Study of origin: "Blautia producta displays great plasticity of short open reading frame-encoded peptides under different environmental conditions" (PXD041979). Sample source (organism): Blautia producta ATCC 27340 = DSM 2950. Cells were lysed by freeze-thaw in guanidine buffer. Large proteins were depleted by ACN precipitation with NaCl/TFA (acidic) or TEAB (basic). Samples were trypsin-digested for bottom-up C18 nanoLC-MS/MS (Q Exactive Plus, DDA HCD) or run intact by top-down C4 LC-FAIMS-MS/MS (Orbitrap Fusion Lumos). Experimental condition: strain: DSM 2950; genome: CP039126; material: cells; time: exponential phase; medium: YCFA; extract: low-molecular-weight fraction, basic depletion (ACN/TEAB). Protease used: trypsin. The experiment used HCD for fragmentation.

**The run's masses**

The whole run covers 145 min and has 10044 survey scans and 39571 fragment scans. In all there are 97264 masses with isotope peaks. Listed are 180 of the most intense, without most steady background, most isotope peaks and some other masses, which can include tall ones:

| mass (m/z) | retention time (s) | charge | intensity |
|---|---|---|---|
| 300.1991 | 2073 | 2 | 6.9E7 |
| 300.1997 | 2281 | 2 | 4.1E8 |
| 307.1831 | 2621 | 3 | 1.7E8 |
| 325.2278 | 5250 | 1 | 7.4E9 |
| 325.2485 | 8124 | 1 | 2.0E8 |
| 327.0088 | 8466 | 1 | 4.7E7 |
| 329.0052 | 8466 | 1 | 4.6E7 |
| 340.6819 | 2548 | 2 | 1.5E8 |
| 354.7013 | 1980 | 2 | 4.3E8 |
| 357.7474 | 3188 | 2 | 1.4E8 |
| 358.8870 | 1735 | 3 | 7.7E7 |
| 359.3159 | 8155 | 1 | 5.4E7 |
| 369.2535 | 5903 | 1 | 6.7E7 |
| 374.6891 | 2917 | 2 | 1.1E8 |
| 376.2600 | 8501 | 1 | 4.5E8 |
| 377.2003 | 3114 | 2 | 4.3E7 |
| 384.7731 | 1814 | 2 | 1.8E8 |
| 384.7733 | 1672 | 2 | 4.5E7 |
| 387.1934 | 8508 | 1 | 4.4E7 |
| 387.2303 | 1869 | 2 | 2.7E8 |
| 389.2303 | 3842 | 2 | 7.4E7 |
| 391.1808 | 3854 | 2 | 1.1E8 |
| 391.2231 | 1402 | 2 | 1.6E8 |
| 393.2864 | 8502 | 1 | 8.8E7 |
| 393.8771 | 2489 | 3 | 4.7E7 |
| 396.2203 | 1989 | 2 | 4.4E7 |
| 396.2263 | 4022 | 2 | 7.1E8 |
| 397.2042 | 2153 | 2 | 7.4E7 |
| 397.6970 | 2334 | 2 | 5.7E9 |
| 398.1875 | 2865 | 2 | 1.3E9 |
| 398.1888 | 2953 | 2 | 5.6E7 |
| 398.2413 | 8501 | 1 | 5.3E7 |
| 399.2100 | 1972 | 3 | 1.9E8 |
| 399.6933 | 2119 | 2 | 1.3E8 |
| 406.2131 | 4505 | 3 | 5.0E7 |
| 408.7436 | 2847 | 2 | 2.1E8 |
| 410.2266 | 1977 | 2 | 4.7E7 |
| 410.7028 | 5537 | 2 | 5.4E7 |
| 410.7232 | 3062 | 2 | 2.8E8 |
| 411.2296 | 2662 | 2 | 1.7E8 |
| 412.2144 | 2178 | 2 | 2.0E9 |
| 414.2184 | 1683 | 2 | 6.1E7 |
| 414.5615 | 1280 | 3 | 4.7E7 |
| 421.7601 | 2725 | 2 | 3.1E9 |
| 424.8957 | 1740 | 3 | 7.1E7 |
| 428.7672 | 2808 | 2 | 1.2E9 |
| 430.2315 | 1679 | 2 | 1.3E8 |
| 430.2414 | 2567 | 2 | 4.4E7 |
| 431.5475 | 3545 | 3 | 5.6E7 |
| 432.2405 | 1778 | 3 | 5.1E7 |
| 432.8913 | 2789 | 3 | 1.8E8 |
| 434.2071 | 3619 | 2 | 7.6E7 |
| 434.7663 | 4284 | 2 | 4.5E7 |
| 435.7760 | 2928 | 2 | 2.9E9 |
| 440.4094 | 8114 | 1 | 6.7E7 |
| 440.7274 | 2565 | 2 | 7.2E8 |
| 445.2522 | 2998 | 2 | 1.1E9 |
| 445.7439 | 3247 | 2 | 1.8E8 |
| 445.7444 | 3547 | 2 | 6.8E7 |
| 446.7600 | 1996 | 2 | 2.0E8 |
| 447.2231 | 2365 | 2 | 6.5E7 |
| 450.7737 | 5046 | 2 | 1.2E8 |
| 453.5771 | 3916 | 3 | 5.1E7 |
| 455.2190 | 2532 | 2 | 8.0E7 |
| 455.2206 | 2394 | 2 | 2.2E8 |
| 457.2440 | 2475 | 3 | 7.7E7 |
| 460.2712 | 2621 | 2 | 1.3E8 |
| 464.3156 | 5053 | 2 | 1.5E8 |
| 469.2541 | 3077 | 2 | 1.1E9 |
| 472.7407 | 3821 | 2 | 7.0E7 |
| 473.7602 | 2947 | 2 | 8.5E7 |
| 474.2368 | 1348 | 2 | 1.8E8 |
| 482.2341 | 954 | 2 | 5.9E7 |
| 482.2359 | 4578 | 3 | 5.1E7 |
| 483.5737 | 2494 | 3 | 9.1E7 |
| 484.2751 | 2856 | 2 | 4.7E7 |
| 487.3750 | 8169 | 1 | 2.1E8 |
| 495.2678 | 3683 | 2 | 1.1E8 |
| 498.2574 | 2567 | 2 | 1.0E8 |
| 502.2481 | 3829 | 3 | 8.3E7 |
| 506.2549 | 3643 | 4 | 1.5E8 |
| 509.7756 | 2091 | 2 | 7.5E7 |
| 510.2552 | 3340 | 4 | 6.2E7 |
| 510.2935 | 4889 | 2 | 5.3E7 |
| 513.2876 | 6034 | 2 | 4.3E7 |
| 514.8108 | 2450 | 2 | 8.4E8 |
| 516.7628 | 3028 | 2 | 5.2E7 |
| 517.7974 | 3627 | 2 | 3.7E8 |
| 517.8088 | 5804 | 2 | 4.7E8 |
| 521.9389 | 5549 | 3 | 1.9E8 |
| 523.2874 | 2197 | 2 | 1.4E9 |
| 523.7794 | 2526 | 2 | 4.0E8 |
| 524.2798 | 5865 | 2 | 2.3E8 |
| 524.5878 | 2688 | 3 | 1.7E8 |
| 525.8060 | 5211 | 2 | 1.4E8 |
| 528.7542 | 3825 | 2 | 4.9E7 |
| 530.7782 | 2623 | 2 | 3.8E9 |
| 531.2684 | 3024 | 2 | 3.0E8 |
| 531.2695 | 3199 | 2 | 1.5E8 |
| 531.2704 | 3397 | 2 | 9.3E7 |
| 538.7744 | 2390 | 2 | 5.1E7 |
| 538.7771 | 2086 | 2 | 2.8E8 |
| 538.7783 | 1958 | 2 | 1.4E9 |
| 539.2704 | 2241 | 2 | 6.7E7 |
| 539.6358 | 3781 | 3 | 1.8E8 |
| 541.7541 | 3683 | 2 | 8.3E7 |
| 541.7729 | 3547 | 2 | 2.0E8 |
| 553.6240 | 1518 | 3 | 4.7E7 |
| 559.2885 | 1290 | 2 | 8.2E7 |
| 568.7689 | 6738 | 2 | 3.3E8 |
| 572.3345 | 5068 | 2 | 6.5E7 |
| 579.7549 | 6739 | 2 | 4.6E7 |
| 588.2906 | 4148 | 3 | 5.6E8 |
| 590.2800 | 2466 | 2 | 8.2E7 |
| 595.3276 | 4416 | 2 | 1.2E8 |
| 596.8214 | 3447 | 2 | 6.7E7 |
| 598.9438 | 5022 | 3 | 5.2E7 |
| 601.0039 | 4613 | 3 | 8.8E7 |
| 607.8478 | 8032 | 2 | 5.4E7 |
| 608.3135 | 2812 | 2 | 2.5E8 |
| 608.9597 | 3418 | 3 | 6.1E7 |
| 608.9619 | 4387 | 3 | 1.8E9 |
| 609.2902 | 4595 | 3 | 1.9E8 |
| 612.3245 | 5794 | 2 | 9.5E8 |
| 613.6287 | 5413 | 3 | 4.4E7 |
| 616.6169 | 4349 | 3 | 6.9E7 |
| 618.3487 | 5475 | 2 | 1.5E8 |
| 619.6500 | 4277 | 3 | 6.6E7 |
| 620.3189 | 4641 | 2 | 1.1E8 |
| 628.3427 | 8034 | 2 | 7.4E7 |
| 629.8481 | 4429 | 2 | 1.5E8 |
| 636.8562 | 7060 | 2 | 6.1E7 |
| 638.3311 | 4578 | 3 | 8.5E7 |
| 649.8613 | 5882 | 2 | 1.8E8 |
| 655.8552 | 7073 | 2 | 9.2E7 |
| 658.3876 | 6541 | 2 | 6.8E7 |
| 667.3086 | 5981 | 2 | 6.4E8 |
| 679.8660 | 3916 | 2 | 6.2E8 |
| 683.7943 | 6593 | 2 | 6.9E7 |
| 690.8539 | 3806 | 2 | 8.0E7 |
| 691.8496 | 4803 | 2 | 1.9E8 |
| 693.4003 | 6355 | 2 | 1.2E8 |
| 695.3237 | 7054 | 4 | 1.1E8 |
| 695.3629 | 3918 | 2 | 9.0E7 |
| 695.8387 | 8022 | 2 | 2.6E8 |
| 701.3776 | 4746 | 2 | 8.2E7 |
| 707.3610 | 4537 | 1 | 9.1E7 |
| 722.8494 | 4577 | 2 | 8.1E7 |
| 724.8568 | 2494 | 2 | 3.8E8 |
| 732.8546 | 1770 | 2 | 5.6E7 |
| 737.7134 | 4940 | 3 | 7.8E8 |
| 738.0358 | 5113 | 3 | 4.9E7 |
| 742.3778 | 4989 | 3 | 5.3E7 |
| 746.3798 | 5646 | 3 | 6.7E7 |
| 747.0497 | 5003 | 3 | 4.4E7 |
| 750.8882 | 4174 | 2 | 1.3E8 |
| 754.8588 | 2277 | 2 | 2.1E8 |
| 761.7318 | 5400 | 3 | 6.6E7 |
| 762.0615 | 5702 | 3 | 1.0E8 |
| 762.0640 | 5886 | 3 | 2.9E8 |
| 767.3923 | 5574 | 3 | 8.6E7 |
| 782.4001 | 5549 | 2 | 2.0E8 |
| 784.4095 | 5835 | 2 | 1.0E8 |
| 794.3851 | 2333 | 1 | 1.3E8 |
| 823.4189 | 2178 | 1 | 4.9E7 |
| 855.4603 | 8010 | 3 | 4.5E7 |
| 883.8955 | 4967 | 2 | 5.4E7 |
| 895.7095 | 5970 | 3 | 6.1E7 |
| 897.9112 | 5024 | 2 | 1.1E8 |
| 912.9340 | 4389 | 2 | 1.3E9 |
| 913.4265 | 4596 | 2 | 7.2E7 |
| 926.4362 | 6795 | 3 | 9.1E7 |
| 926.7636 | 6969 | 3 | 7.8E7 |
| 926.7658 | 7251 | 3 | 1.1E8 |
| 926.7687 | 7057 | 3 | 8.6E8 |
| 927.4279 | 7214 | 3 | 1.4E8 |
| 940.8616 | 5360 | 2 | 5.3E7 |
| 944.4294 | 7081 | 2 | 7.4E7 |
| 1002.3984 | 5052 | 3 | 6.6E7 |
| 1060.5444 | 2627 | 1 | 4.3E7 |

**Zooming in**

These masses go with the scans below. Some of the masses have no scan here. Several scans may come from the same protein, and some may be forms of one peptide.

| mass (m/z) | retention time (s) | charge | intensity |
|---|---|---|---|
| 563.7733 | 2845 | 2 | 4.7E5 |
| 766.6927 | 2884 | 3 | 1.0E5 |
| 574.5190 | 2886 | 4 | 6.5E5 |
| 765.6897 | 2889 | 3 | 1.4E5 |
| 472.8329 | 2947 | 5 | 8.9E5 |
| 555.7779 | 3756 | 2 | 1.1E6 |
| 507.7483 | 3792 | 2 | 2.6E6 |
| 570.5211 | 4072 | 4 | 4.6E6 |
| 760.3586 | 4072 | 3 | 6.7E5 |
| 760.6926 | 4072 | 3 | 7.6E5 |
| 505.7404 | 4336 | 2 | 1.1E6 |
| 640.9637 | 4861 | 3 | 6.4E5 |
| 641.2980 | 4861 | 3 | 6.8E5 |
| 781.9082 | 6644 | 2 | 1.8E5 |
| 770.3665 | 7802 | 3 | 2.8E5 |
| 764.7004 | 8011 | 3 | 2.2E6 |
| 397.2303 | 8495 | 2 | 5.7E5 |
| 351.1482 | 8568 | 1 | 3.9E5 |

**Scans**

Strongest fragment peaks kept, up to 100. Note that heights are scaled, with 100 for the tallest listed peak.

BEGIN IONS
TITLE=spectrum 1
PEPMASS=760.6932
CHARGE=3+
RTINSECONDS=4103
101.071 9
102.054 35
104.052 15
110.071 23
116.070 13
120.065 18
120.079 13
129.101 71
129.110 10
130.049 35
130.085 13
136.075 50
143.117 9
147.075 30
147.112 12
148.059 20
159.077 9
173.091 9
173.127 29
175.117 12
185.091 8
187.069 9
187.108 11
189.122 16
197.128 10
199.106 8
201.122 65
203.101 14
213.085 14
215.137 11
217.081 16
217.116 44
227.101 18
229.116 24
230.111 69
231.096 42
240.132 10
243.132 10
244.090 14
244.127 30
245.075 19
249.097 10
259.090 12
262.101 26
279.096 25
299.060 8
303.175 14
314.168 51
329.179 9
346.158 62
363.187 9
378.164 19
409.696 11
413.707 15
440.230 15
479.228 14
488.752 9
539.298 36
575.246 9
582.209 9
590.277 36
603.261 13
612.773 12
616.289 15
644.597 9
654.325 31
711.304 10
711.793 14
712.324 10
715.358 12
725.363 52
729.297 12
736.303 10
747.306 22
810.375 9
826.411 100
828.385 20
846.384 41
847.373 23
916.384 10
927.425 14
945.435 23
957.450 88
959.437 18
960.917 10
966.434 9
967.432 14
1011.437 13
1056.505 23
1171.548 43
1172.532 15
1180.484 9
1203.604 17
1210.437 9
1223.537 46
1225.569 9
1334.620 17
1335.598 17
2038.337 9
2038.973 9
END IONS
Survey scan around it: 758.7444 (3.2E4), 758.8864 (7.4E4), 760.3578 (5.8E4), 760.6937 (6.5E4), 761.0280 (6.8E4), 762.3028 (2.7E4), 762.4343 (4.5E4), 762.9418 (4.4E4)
Suggested sequence: TEKEDGSVVYDVMTADVHQR selected as M+1 99%
From: Uncharacterized protein (GXM18_23005, A0ABX6JD32)
Ion assignments: y1 175.117 | y2 303.175 | y3 440.230 | y4 539.298 | y5 654.325 | y6 725.363 | y6^2+ 363.187 | y7 826.411 | y7^2+ 413.707 | y8 957.450 | y8^2+ 479.228 | y9 1056.505 | y10 1171.548 | y11 1334.620 | y14^2+ 810.375 | y17^2+ 960.917 | b2 231.096 | b5 603.261 | b7 747.306 | b8 846.384 | b9 945.435 | b11 1223.537 | b2-18 213.085 | b7-18 729.297 | b8-18 828.385 | b9-18 927.425 | a2 203.101 | int GSV 244.127 | int VYD 378.164 | Q immonium 101.071 | E immonium 102.054 | M immonium 104.052 | H immonium 110.071 | Y immonium 136.075

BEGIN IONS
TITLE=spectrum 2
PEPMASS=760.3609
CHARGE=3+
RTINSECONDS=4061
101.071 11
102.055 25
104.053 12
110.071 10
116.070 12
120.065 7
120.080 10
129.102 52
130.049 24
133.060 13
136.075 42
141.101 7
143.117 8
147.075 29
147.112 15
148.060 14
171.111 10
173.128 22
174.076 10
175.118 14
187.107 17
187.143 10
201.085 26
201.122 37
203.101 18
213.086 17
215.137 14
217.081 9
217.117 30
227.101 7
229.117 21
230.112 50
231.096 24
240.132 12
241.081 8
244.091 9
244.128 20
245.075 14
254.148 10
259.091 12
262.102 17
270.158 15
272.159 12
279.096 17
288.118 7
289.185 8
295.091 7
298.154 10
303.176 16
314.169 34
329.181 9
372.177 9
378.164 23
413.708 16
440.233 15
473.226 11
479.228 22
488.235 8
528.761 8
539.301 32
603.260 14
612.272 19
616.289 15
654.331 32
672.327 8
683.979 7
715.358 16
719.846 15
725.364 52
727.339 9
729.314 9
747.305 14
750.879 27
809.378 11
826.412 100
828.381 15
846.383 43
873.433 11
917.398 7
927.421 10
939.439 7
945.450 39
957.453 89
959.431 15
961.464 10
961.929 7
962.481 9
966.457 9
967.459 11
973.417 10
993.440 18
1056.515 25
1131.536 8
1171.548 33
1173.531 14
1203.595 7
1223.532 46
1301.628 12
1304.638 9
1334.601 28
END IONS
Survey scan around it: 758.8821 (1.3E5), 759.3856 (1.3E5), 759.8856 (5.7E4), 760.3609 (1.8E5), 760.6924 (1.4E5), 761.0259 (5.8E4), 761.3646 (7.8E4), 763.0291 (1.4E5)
Suggested sequence: TEKEDGSVVYDVMTADVHQR 99%
From: Uncharacterized protein (GXM18_23005, A0ABX6JD32)
Ion assignments: y1 175.118 | y2 303.176 | y3 440.233 | y4 539.301 | y4^2+ 270.158 | y5 654.331 | y6 725.364 | y7 826.412 | y7^2+ 413.708 | y8 957.453 | y8^2+ 479.228 | y9 1056.515 | y9^2+ 528.761 | y10 1171.548 | y11 1334.601 | b2 231.096 | b4 488.235 | b5 603.260 | b7 747.305 | b8 846.383 | b9 945.450 | b9^2+ 473.226 | b11 1223.532 | b11^2+ 612.272 | y7-17 809.378 | y8-18 939.439 | b2-18 213.086 | b7-18 729.314 | b8-18 828.381 | b9-18 927.421 | a2 203.101 | int SV 187.107 | int ED-28 217.081 | int GSV 244.128 | int ED 245.075 | int YD 279.096 | int TAD 288.118 | int VYD 378.164 | Q immonium 101.071 | E immonium 102.055 | M immonium 104.053 | H immonium 110.071 | Y immonium 136.075

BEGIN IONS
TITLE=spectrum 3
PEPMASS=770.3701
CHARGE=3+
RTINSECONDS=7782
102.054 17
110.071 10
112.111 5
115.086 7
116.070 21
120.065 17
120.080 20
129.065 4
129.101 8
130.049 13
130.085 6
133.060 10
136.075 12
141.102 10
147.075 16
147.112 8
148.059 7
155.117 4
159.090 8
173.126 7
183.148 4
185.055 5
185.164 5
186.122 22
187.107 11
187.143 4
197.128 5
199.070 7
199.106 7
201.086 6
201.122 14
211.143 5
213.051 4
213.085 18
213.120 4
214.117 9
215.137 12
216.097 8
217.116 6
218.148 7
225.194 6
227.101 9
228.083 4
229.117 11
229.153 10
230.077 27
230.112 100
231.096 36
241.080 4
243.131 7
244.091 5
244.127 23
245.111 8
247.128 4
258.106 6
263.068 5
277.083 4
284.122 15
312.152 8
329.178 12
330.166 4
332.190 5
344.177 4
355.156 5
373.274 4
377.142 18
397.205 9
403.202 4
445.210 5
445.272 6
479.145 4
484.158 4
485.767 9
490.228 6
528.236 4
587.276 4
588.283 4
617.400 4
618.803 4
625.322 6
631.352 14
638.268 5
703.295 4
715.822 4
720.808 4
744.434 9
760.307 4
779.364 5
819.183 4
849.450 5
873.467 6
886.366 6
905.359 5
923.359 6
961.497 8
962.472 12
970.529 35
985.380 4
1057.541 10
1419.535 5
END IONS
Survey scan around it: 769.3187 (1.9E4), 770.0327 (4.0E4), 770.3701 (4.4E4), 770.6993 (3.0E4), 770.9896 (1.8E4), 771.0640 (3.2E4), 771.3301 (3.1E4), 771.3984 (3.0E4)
Suggested sequence: DNFIQEIDM[Oxidation]ESPEIWLNAK selected as M+1 98%
From: Uncharacterized protein (GXM18_23005, A0ABX6JD32)
Ion assignments: y1 147.112 | y2 218.148 | y3 332.190 | y4 445.272 | y5 631.352 | y6 744.434 | y8 970.529 | y8^2+ 485.767 | b2 230.077 | b3 377.142 | b4 490.228 | y1-18 129.101 | y1-17 130.085 | y2-17 201.122 | y12-18^2+ 715.822 | b2-17 213.051 | E immonium 102.054 | F immonium 120.080 | W immonium 159.090

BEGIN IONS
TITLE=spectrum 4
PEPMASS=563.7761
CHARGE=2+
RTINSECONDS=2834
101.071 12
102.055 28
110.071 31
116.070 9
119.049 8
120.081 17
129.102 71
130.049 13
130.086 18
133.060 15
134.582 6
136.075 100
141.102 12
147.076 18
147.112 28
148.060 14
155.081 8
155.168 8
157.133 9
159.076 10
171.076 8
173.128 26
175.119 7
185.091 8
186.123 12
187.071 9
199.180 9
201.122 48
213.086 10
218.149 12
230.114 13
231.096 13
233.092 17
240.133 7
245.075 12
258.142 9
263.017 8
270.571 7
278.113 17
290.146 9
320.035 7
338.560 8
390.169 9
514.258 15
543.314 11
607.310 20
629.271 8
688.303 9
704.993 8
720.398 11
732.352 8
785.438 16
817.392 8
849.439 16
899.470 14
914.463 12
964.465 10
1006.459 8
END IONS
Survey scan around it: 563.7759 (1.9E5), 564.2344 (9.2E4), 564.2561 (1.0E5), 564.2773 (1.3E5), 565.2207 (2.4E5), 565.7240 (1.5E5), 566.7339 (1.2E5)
Suggested sequence: YNEIM[Oxidation]EIAK 99%
From: Cysteine-rich small domain-containing protein (GXM18_00015, A0ABX6J1S4)
Ion assignments: y1 147.112 | y2 218.149 | y5 607.310 | y6 720.398 | y7 849.439 | b2 278.113 | y1-18 129.102 | y1-17 130.086 | y2-17 201.122 | y5-64 543.314 | y7-64 785.438 | int EIM[Oxidation] 390.169 | E immonium 102.055 | Y immonium 136.075

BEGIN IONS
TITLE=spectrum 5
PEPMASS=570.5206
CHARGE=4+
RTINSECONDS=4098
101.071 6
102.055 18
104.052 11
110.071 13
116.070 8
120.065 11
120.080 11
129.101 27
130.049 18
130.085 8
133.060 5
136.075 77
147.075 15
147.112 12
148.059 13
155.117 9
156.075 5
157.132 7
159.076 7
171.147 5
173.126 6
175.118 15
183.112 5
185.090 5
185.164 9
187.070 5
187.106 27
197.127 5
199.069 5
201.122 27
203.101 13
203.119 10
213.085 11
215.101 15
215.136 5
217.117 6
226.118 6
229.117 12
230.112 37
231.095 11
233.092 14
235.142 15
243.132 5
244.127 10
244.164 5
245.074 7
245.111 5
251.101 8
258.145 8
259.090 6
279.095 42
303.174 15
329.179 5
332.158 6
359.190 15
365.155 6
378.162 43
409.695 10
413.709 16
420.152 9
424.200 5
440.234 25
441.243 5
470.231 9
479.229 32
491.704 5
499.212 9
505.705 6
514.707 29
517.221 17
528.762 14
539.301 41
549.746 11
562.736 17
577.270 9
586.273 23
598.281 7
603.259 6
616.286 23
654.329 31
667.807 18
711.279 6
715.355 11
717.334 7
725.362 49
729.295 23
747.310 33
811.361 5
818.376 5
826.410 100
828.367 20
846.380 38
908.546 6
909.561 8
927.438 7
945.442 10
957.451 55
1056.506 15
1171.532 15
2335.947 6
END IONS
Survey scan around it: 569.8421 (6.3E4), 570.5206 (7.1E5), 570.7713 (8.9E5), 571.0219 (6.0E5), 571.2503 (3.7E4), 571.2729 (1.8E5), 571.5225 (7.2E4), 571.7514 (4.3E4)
The same neutral mass as scan 2, at another charge. Shared peaks include scan 2's y6, y7, y7^2+, y8, y8^2+, y9, y9^2+ and y10.
Suggested sequence: TEKEDGSVVYDVMTADVHQR 99%
From: Uncharacterized protein (GXM18_23005, A0ABX6JD32)
Ion assignments: y1 175.118 | y2 303.174 | y3 440.234 | y4 539.301 | y5 654.329 | y6 725.362 | y7 826.410 | y7^2+ 413.709 | y8 957.451 | y8^2+ 479.229 | y9 1056.506 | y9^2+ 528.762 | y10 1171.532 | y10^2+ 586.273 | y11^2+ 667.807 | y12^2+ 717.334 | b2 231.095 | b3 359.190 | b5 603.259 | b7 747.310 | b8 846.380 | b9 945.442 | y10-18^2+ 577.270 | b2-18 213.085 | b7-18 729.295 | b7-18^2+ 365.155 | b8-18 828.367 | b9-18 927.438 | a2 203.101 | int AD-28 159.076 | int AD 187.070 | int SV 187.106 | int DV 215.101 | int GSV-18 226.118 | int MT 233.092 | int GSV 244.127 | int ED 245.074 | int YD-28 251.101 | int EK 258.145 | int YD 279.095 | int VMT 332.158 | int VYD 378.162 | Q immonium 101.071 | E immonium 102.055 | M immonium 104.052 | H immonium 110.071 | Y immonium 136.075

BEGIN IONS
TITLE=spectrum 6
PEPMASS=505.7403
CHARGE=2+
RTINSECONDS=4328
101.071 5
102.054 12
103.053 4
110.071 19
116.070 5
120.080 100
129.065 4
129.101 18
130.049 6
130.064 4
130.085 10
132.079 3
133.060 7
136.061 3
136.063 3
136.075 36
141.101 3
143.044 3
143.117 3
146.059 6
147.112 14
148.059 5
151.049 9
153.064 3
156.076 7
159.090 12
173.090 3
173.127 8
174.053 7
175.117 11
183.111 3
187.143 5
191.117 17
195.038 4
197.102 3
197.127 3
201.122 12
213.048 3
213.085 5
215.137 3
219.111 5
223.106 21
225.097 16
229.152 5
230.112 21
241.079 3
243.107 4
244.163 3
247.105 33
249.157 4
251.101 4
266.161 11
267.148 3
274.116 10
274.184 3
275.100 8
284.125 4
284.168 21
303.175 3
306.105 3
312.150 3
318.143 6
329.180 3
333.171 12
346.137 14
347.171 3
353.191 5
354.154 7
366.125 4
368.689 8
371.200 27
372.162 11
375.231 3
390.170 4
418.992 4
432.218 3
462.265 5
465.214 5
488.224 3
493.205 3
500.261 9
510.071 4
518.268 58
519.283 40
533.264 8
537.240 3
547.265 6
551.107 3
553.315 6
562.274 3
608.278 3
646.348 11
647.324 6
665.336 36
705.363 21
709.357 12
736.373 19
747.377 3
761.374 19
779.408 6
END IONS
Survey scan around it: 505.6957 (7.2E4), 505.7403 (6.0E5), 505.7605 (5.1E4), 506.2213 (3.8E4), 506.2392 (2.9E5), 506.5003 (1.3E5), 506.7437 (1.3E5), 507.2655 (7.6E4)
Suggested sequence: [Gln->pyro-Glu]-QYAFFSHK 99%
From: Cysteine-rich small domain-containing protein (GXM18_00015, A0ABX6J1S4)
Ion assignments: y1 147.112 | y2 284.168 | y3 371.200 | y4 518.268 | y5 665.336 | y5^2+ 333.171 | y6 736.373 | y6^2+ 368.689 | b2 275.100 | b3 346.137 | b4 493.205 | y1-18 129.101 | y1-17 130.085 | y2-18 266.161 | y3-18 353.191 | y4-18 500.261 | y5-18 647.324 | a2 247.105 | a3 318.143 | int AF-28 191.117 | int SH-28 197.102 | int AF 219.111 | int SH 225.097 | int FSH-18 354.154 | int FSH 372.162 | Q immonium 101.071 | H immonium 110.071 | F immonium 120.080 | Y immonium 136.075

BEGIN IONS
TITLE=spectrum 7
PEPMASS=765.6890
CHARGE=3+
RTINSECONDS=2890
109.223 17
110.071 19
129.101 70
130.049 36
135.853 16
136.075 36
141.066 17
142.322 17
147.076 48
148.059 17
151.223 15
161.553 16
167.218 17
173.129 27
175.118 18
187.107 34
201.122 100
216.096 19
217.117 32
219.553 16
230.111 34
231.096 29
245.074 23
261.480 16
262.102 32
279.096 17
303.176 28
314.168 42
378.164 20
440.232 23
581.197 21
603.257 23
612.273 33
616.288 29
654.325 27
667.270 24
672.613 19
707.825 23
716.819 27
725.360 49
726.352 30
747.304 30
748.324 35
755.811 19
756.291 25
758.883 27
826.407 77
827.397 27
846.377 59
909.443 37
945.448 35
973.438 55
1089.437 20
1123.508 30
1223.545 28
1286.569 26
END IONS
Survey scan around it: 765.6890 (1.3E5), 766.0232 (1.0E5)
Compared with scan 2, the neutral mass is about 15.98 Da heavier. The peaks in common include scan 2's b11, b11^2+, y1, y2, y3, y5, y6 and y7. Moved by the same mass: that scan's y8 to 973.438.
Suggested sequence: TEKEDGSVVYDVM[Oxidation]TADVHQR 99%
From: Uncharacterized protein (GXM18_23005, A0ABX6JD32)
Ion assignments: y1 175.118 | y2 303.176 | y3 440.232 | y5 654.325 | y6 725.360 | y7 826.407 | y8 973.438 | b2 231.096 | b5 603.257 | b7 747.304 | b8 846.377 | b9 945.448 | b11 1223.545 | b11^2+ 612.273 | y8-64 909.443 | y12-17^2+ 716.819 | int VYD 378.164 | H immonium 110.071 | Y immonium 136.075

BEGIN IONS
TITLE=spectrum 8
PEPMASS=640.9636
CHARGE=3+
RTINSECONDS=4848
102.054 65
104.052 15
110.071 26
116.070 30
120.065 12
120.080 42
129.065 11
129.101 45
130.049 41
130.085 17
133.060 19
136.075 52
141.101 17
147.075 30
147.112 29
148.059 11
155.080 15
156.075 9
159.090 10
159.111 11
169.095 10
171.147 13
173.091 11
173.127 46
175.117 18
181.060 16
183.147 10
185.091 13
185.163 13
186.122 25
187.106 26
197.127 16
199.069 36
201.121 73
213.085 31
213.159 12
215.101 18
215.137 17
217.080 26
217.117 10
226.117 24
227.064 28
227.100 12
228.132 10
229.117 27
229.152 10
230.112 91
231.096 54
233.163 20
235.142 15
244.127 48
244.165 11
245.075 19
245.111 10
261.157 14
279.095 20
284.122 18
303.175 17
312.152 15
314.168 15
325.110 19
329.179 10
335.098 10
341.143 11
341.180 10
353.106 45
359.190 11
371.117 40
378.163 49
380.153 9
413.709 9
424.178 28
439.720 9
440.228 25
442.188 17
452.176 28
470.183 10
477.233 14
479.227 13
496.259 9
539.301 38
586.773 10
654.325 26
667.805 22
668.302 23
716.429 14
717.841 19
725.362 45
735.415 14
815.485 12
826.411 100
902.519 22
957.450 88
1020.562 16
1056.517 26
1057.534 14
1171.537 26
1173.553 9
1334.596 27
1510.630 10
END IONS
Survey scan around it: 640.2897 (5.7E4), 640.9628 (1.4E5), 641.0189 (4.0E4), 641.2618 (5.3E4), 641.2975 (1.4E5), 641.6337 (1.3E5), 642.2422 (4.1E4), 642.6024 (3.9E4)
Compared with scan 5, this peptide measures about 358.18 Da lighter. Recurring here: scan 5's y6, y7, y7^2+, y8, y8^2+, y9, y10 and y11^2+. Shifted by that mass: that scan's b5 to 245.075 (b2 here).
Suggested sequence: EDGSVVYDVMTADVHQR 99%
From: Uncharacterized protein (GXM18_23005, A0ABX6JD32)
Ion assignments: y1 175.117 | y2 303.175 | y3 440.228 | y4 539.301 | y5 654.325 | y6 725.362 | y7 826.411 | y7^2+ 413.709 | y8 957.450 | y8^2+ 479.227 | y9 1056.517 | y10 1171.537 | y11 1334.596 | y11^2+ 667.805 | b2 245.075 | b2-18 227.064 | b4-18 371.117 | b5-18 470.183 | a1 102.054 | a2 217.080 | int GSV-18 226.117 | int GSV 244.127 | int VYD 378.163 | int VVYD 477.233 | M immonium 104.052 | H immonium 110.071 | Y immonium 136.075 | y11^2+ isotope 668.302

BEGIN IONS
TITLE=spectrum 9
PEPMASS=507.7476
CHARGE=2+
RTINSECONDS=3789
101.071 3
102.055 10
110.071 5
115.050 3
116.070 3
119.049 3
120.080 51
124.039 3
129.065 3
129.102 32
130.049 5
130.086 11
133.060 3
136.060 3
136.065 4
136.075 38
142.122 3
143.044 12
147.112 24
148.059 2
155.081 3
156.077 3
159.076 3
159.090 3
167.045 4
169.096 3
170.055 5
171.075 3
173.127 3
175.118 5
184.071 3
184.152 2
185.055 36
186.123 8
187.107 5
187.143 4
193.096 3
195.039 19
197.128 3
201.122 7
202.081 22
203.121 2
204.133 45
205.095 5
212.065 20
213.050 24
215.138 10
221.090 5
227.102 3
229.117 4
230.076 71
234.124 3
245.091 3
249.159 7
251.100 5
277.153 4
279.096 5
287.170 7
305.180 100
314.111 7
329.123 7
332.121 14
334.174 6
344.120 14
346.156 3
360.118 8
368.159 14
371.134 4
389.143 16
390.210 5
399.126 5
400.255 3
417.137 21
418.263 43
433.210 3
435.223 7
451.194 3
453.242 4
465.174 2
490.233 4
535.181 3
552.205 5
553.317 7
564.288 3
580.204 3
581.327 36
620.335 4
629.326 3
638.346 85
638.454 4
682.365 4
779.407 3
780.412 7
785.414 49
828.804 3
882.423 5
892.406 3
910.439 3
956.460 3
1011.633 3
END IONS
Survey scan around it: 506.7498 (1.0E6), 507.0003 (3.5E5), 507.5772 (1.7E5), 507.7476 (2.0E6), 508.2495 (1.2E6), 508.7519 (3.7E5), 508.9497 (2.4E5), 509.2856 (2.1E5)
Suggested sequence: DNFGYITGK 99%
From: Cysteine-rich small domain-containing protein (GXM18_00015, A0ABX6J1S4)
Ion assignments: y1 147.112 | y2 204.133 | y3 305.180 | y4 418.263 | y5 581.327 | y6 638.346 | y7 785.414 | b2 230.076 | y1-18 129.102 | y1-17 130.086 | y2-18 186.123 | y2-17 187.107 | y3-18 287.170 | y4-18 400.255 | y4-17^2+ 201.122 | y6-18 620.335 | y8-17 882.423 | b2-18 212.065 | b2-17 213.050 | b3-17 360.118 | b4-17 417.137 | b5-17 580.204 | a2 202.081 | int TG 159.076 | int IT-28 187.143 | int GY-28 193.096 | int IT-18 197.128 | int FG 205.095 | int IT 215.138 | int GY 221.090 | int YI-28 249.159 | int YI 277.153 | int GYI 334.174 | int FGY 368.159 | int GYIT 435.223 | F immonium 120.080 | Y immonium 136.075

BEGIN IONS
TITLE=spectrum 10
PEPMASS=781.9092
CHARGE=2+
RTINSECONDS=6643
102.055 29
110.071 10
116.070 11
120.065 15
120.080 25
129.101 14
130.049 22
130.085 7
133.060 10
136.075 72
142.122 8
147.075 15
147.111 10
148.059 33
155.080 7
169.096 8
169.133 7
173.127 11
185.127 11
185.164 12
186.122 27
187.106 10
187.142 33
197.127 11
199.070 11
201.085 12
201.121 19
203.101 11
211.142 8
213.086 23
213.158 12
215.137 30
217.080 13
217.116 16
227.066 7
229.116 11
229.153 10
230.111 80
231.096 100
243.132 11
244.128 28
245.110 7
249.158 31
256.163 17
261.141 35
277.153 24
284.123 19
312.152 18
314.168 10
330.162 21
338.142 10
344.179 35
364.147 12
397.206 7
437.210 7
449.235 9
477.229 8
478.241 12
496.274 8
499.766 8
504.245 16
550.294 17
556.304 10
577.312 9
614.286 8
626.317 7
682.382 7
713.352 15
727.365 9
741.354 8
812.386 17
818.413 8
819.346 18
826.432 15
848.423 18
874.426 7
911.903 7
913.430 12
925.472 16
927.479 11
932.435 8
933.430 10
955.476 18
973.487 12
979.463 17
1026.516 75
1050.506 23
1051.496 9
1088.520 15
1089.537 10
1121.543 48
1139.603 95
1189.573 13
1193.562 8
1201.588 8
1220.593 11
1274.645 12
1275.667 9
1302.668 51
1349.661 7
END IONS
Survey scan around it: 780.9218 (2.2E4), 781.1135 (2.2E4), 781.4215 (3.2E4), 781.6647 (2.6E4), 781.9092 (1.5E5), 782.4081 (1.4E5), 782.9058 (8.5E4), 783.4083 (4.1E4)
Suggested sequence: ITDFLVEHALYIE 99%
From: Type II toxin-antitoxin system HicB family antitoxin (GXM18_09080, A0ABX6JG73)
Ion assignments: y1 148.059 | y2 261.141 | y7 874.426 | y8 973.487 | b2 215.137 | b3 330.162 | b4 477.229 | b7 818.413 | b8 955.476 | b8^2+ 478.241 | b9 1026.516 | b10 1139.603 | b11 1302.668 | y1-18 130.049 | y2-18 243.132 | y6-18 727.365 | b2-18 197.127 | b3-18 312.152 | a2 187.142 | a4 449.235 | a8 927.479 | int EHA 338.142 | int TDF 364.147 | int VEHA 437.210 | E immonium 102.055 | H immonium 110.071 | F immonium 120.080 | Y immonium 136.075

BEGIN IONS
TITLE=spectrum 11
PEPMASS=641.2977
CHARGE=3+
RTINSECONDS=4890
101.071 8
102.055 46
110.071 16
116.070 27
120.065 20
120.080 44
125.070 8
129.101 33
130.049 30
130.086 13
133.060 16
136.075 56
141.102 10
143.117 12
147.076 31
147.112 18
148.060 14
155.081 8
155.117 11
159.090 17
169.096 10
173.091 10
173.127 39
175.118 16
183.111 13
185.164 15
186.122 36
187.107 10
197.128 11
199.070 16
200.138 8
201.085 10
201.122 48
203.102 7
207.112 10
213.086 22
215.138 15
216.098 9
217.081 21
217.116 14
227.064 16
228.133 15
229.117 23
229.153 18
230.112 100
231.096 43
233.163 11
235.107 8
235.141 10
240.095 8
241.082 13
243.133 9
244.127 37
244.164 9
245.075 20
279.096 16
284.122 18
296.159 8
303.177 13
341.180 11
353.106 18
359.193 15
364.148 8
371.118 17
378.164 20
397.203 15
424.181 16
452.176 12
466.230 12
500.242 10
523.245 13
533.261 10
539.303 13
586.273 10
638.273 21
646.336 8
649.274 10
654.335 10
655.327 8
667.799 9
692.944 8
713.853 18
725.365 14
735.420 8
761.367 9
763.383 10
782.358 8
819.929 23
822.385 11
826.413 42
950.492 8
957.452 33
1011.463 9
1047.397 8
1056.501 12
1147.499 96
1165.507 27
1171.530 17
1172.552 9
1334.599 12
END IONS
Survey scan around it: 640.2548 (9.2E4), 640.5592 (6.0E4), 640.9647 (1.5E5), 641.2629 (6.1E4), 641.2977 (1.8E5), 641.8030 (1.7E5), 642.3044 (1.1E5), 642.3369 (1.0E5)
Suggested sequence: EDGSVVYDVMTADVHQR selected as M+1 99%
From: Uncharacterized protein (GXM18_23005, A0ABX6JD32)
Ion assignments: y1 175.118 | y2 303.177 | y4 539.303 | y5 654.335 | y6 725.365 | y7 826.413 | y8 957.452 | y9 1056.501 | y10 1171.530 | y10^2+ 586.273 | y11 1334.599 | y11^2+ 667.799 | b2 245.075 | b2-18 227.064 | b4-18 371.118 | a1 102.055 | a2 217.081 | int GSV 244.127 | int VYD 378.164 | Q immonium 101.071 | H immonium 110.071 | Y immonium 136.075

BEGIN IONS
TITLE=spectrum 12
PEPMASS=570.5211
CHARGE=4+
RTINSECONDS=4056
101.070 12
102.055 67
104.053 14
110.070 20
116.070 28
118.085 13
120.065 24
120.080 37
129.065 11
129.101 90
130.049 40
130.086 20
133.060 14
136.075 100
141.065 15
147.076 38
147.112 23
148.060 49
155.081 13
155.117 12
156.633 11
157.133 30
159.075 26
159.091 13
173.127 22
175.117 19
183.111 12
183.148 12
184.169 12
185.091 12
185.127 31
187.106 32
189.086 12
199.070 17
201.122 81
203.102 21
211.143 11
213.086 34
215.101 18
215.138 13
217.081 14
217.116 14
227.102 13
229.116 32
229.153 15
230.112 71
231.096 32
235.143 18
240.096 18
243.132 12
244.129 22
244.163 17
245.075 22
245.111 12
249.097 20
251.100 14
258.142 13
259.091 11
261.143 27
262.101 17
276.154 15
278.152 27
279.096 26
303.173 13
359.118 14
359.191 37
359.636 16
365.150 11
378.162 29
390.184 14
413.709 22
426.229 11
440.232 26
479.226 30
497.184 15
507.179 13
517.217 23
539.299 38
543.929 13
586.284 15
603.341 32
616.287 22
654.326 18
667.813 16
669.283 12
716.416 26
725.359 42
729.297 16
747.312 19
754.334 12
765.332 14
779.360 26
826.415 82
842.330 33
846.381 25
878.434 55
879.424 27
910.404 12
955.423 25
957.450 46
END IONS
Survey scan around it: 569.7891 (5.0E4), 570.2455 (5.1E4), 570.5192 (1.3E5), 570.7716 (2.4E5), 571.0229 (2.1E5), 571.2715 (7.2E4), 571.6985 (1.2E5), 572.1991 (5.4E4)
The same precursor as scan 5. Recurring here: that scan's y5, y6, y7, y7^2+, y8, y8^2+, y10^2+ and y11^2+.
Suggested sequence: TEKEDGSVVYDVMTADVHQR 99%
From: Uncharacterized protein (GXM18_23005, A0ABX6JD32)
Ion assignments: y1 175.117 | y2 303.173 | y3 440.232 | y4 539.299 | y5 654.326 | y6 725.359 | y7 826.415 | y7^2+ 413.709 | y8 957.450 | y8^2+ 479.226 | y10^2+ 586.284 | y11^2+ 667.813 | b2 231.096 | b3 359.191 | b7 747.312 | b8 846.381 | b2-18 213.086 | b7-18 729.297 | b7-18^2+ 365.150 | a2 203.102 | int GSV 244.129 | int VYD 378.162 | Q immonium 101.070 | E immonium 102.055 | M immonium 104.053 | H immonium 110.070 | Y immonium 136.075

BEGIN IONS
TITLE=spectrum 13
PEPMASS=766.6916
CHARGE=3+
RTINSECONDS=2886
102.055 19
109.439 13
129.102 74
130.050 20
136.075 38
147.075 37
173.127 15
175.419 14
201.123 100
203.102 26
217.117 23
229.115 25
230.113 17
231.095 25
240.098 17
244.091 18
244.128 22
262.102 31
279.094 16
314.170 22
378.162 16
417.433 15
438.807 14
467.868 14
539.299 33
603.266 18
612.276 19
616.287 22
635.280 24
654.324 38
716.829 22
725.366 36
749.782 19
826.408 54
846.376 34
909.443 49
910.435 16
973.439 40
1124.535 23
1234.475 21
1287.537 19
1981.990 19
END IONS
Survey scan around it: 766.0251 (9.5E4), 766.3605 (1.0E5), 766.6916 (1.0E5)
Suggested sequence: TEKEDGSVVYDVM[Oxidation]TADVHQR selected as M+3 90%
From: Uncharacterized protein (GXM18_23005, A0ABX6JD32)
Ion assignments: y4 539.299 | y5 654.324 | y6 725.366 | y7 826.408 | y8 973.439 | b2 231.095 | b8 846.376 | b11^2+ 612.276 | y8-64 909.443 | y12-17^2+ 716.829 | a2 203.102 | int GSV 244.128 | int VYD 378.162 | E immonium 102.055 | Y immonium 136.075

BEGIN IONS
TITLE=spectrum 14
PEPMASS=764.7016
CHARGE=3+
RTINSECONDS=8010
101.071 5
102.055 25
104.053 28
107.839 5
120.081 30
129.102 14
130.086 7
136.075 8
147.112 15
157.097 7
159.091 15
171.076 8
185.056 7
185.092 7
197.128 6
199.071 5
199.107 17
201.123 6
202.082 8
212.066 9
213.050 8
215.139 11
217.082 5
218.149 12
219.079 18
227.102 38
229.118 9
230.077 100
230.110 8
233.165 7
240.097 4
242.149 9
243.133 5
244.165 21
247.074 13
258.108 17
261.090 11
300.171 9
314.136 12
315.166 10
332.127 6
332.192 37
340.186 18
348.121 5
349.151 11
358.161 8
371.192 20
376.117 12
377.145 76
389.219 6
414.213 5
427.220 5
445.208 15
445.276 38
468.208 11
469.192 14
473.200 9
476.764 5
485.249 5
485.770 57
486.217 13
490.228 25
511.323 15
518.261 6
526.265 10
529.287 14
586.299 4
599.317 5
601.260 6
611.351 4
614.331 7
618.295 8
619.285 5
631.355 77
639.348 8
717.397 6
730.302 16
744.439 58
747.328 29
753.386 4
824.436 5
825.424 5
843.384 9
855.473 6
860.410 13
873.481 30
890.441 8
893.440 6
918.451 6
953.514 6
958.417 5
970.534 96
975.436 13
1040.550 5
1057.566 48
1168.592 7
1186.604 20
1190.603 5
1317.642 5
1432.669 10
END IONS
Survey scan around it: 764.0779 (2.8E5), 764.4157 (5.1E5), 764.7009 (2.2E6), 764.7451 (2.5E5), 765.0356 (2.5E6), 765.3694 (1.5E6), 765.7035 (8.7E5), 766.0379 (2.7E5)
Suggested sequence: DNFIQEIDMESPEIWLNAK 99%
From: Uncharacterized protein (GXM18_23005, A0ABX6JD32)
Ion assignments: y1 147.112 | y2 218.149 | y3 332.192 | y4 445.276 | y5 631.355 | y6 744.439 | y7 873.481 | y8 970.534 | y8^2+ 485.770 | y9 1057.566 | y9^2+ 529.287 | y10 1186.604 | y11 1317.642 | y12 1432.669 | b2 230.077 | b3 377.145 | b4 490.228 | b6 747.328 | b7 860.410 | b8 975.436 | y1-18 129.102 | y1-17 130.086 | y2-17 201.123 | y3-17 315.166 | y5-17 614.331 | y7-18 855.473 | y8-17 953.514 | y8-18^2+ 476.764 | y10-18 1168.592 | b2-18 212.066 | b2-17 213.050 | b4-17 473.200 | b5-17 601.260 | b6-17 730.302 | b7-17 843.384 | b8-17 958.417 | a2 202.082 | a3 349.151 | int SP-28 157.097 | int SP 185.092 | int ES-18 199.071 | int PE-28 199.107 | int EI-28 215.139 | int ES 217.082 | int DM-28 219.079 | int PE 227.102 | int ID 229.118 | int QE-18 240.097 | int IQ 242.149 | int EI 243.133 | int DM 247.074 | int QE 258.108 | int ME 261.090 | int IW 300.171 | int ESP 314.136 | int PEI 340.186 | int MES 348.121 | int EID 358.161 | int IQE 371.192 | int DME 376.117 | int FIQ 389.219 | int WLN 414.213 | int SPEI 427.220 | int WLNA 485.249 | int QEID 486.217 | int FIQE 518.261 | int PEIW 526.265 | int PEIWL 639.348 | int PEIWLN 753.386 | Q immonium 101.071 | E immonium 102.055 | M immonium 104.053 | F immonium 120.081 | W immonium 159.091

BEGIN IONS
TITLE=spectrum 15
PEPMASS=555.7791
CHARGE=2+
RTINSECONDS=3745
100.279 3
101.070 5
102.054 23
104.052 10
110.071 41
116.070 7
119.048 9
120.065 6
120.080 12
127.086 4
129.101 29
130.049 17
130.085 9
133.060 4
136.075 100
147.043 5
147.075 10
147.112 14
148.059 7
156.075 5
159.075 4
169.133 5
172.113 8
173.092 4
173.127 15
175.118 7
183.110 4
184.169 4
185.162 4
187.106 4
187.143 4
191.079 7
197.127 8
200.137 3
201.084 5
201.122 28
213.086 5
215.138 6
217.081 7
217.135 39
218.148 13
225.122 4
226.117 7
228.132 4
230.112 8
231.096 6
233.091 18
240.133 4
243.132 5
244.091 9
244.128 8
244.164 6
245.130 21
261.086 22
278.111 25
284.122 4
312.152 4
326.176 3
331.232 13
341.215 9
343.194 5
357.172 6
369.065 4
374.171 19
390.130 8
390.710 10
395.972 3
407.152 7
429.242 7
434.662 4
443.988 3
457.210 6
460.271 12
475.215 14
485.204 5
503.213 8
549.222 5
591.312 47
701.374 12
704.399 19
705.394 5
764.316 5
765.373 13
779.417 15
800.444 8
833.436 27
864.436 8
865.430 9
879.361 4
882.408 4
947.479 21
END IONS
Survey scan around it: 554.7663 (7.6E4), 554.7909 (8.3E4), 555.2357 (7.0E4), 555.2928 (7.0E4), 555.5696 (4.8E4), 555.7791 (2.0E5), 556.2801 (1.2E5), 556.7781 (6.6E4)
Relative to scan 4, the neutral mass is about 15.99 Da lighter. Shared peaks include scan 4's b2, y1 and y2. Moved by the same mass: that scan's y5 to 591.312, y6 to 704.399, y7 to 833.436.
Suggested sequence: YNEIMEIAK 99%
From: Cysteine-rich small domain-containing protein (GXM18_00015, A0ABX6J1S4)
Ion assignments: y1 147.112 | y2 218.148 | y3 331.232 | y4 460.271 | y5 591.312 | y6 704.399 | y7 833.436 | y8 947.479 | b2 278.111 | b3 407.152 | y1-18 129.101 | y1-17 130.085 | y2-18 200.137 | y2-17 201.122 | b2-17 261.086 | b3-17 390.130 | b4-17 503.213 | int NEI 357.172 | int EIM 374.171 | E immonium 102.054 | M immonium 104.052 | Y immonium 136.075

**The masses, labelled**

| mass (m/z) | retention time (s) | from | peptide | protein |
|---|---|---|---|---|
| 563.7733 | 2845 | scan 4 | YNEIM[Oxidation]EIAK | Cysteine-rich small domain-containing protein (A0ABX6J1S4) |
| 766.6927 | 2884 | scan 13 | TEKEDGSVVYDVM[Oxidation]TADVHQR selected as M+3 | Uncharacterized protein (A0ABX6JD32) |
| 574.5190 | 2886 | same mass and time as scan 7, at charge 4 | TEKEDGSVVYDVM[Oxidation]TADVHQR | Uncharacterized protein (A0ABX6JD32) |
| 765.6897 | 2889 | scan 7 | TEKEDGSVVYDVM[Oxidation]TADVHQR | Uncharacterized protein (A0ABX6JD32) |
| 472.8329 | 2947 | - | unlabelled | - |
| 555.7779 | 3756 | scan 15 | YNEIMEIAK | Cysteine-rich small domain-containing protein (A0ABX6J1S4) |
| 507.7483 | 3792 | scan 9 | DNFGYITGK | Cysteine-rich small domain-containing protein (A0ABX6J1S4) |
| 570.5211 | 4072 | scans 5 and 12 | TEKEDGSVVYDVMTADVHQR | Uncharacterized protein (A0ABX6JD32) |
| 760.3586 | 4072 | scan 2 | TEKEDGSVVYDVMTADVHQR | Uncharacterized protein (A0ABX6JD32) |
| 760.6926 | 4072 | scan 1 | TEKEDGSVVYDVMTADVHQR selected as M+1 | Uncharacterized protein (A0ABX6JD32) |
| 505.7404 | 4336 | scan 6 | [Gln->pyro-Glu]-QYAFFSHK | Cysteine-rich small domain-containing protein (A0ABX6J1S4) |
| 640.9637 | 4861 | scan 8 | EDGSVVYDVMTADVHQR | Uncharacterized protein (A0ABX6JD32) |
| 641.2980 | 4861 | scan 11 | EDGSVVYDVMTADVHQR selected as M+1 | Uncharacterized protein (A0ABX6JD32) |
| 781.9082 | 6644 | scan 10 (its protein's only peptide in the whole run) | ITDFLVEHALYIE | Type II toxin-antitoxin system HicB family antitoxin (A0ABX6JG73) (rests on one peptide) |
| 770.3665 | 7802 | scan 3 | DNFIQEIDM[Oxidation]ESPEIWLNAK selected as M+1 | Uncharacterized protein (A0ABX6JD32) |
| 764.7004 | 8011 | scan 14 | DNFIQEIDMESPEIWLNAK | Uncharacterized protein (A0ABX6JD32) |
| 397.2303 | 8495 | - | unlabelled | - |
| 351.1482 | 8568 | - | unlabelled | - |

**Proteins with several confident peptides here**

- Scans 1, 2, 3, 5, 7, 8, 11, 12, 13 and 14: 3 peptides of Uncharacterized protein (GXM18_23005, A0ABX6JD32). These scans cover residues 21-39 and 51-70 of its 76 residues.
- Scans 4, 6, 9 and 15: 3 peptides of Cysteine-rich small domain-containing protein (GXM18_00015, A0ABX6J1S4). These scans cover residues 11-18 and 74-91 of its 100 residues.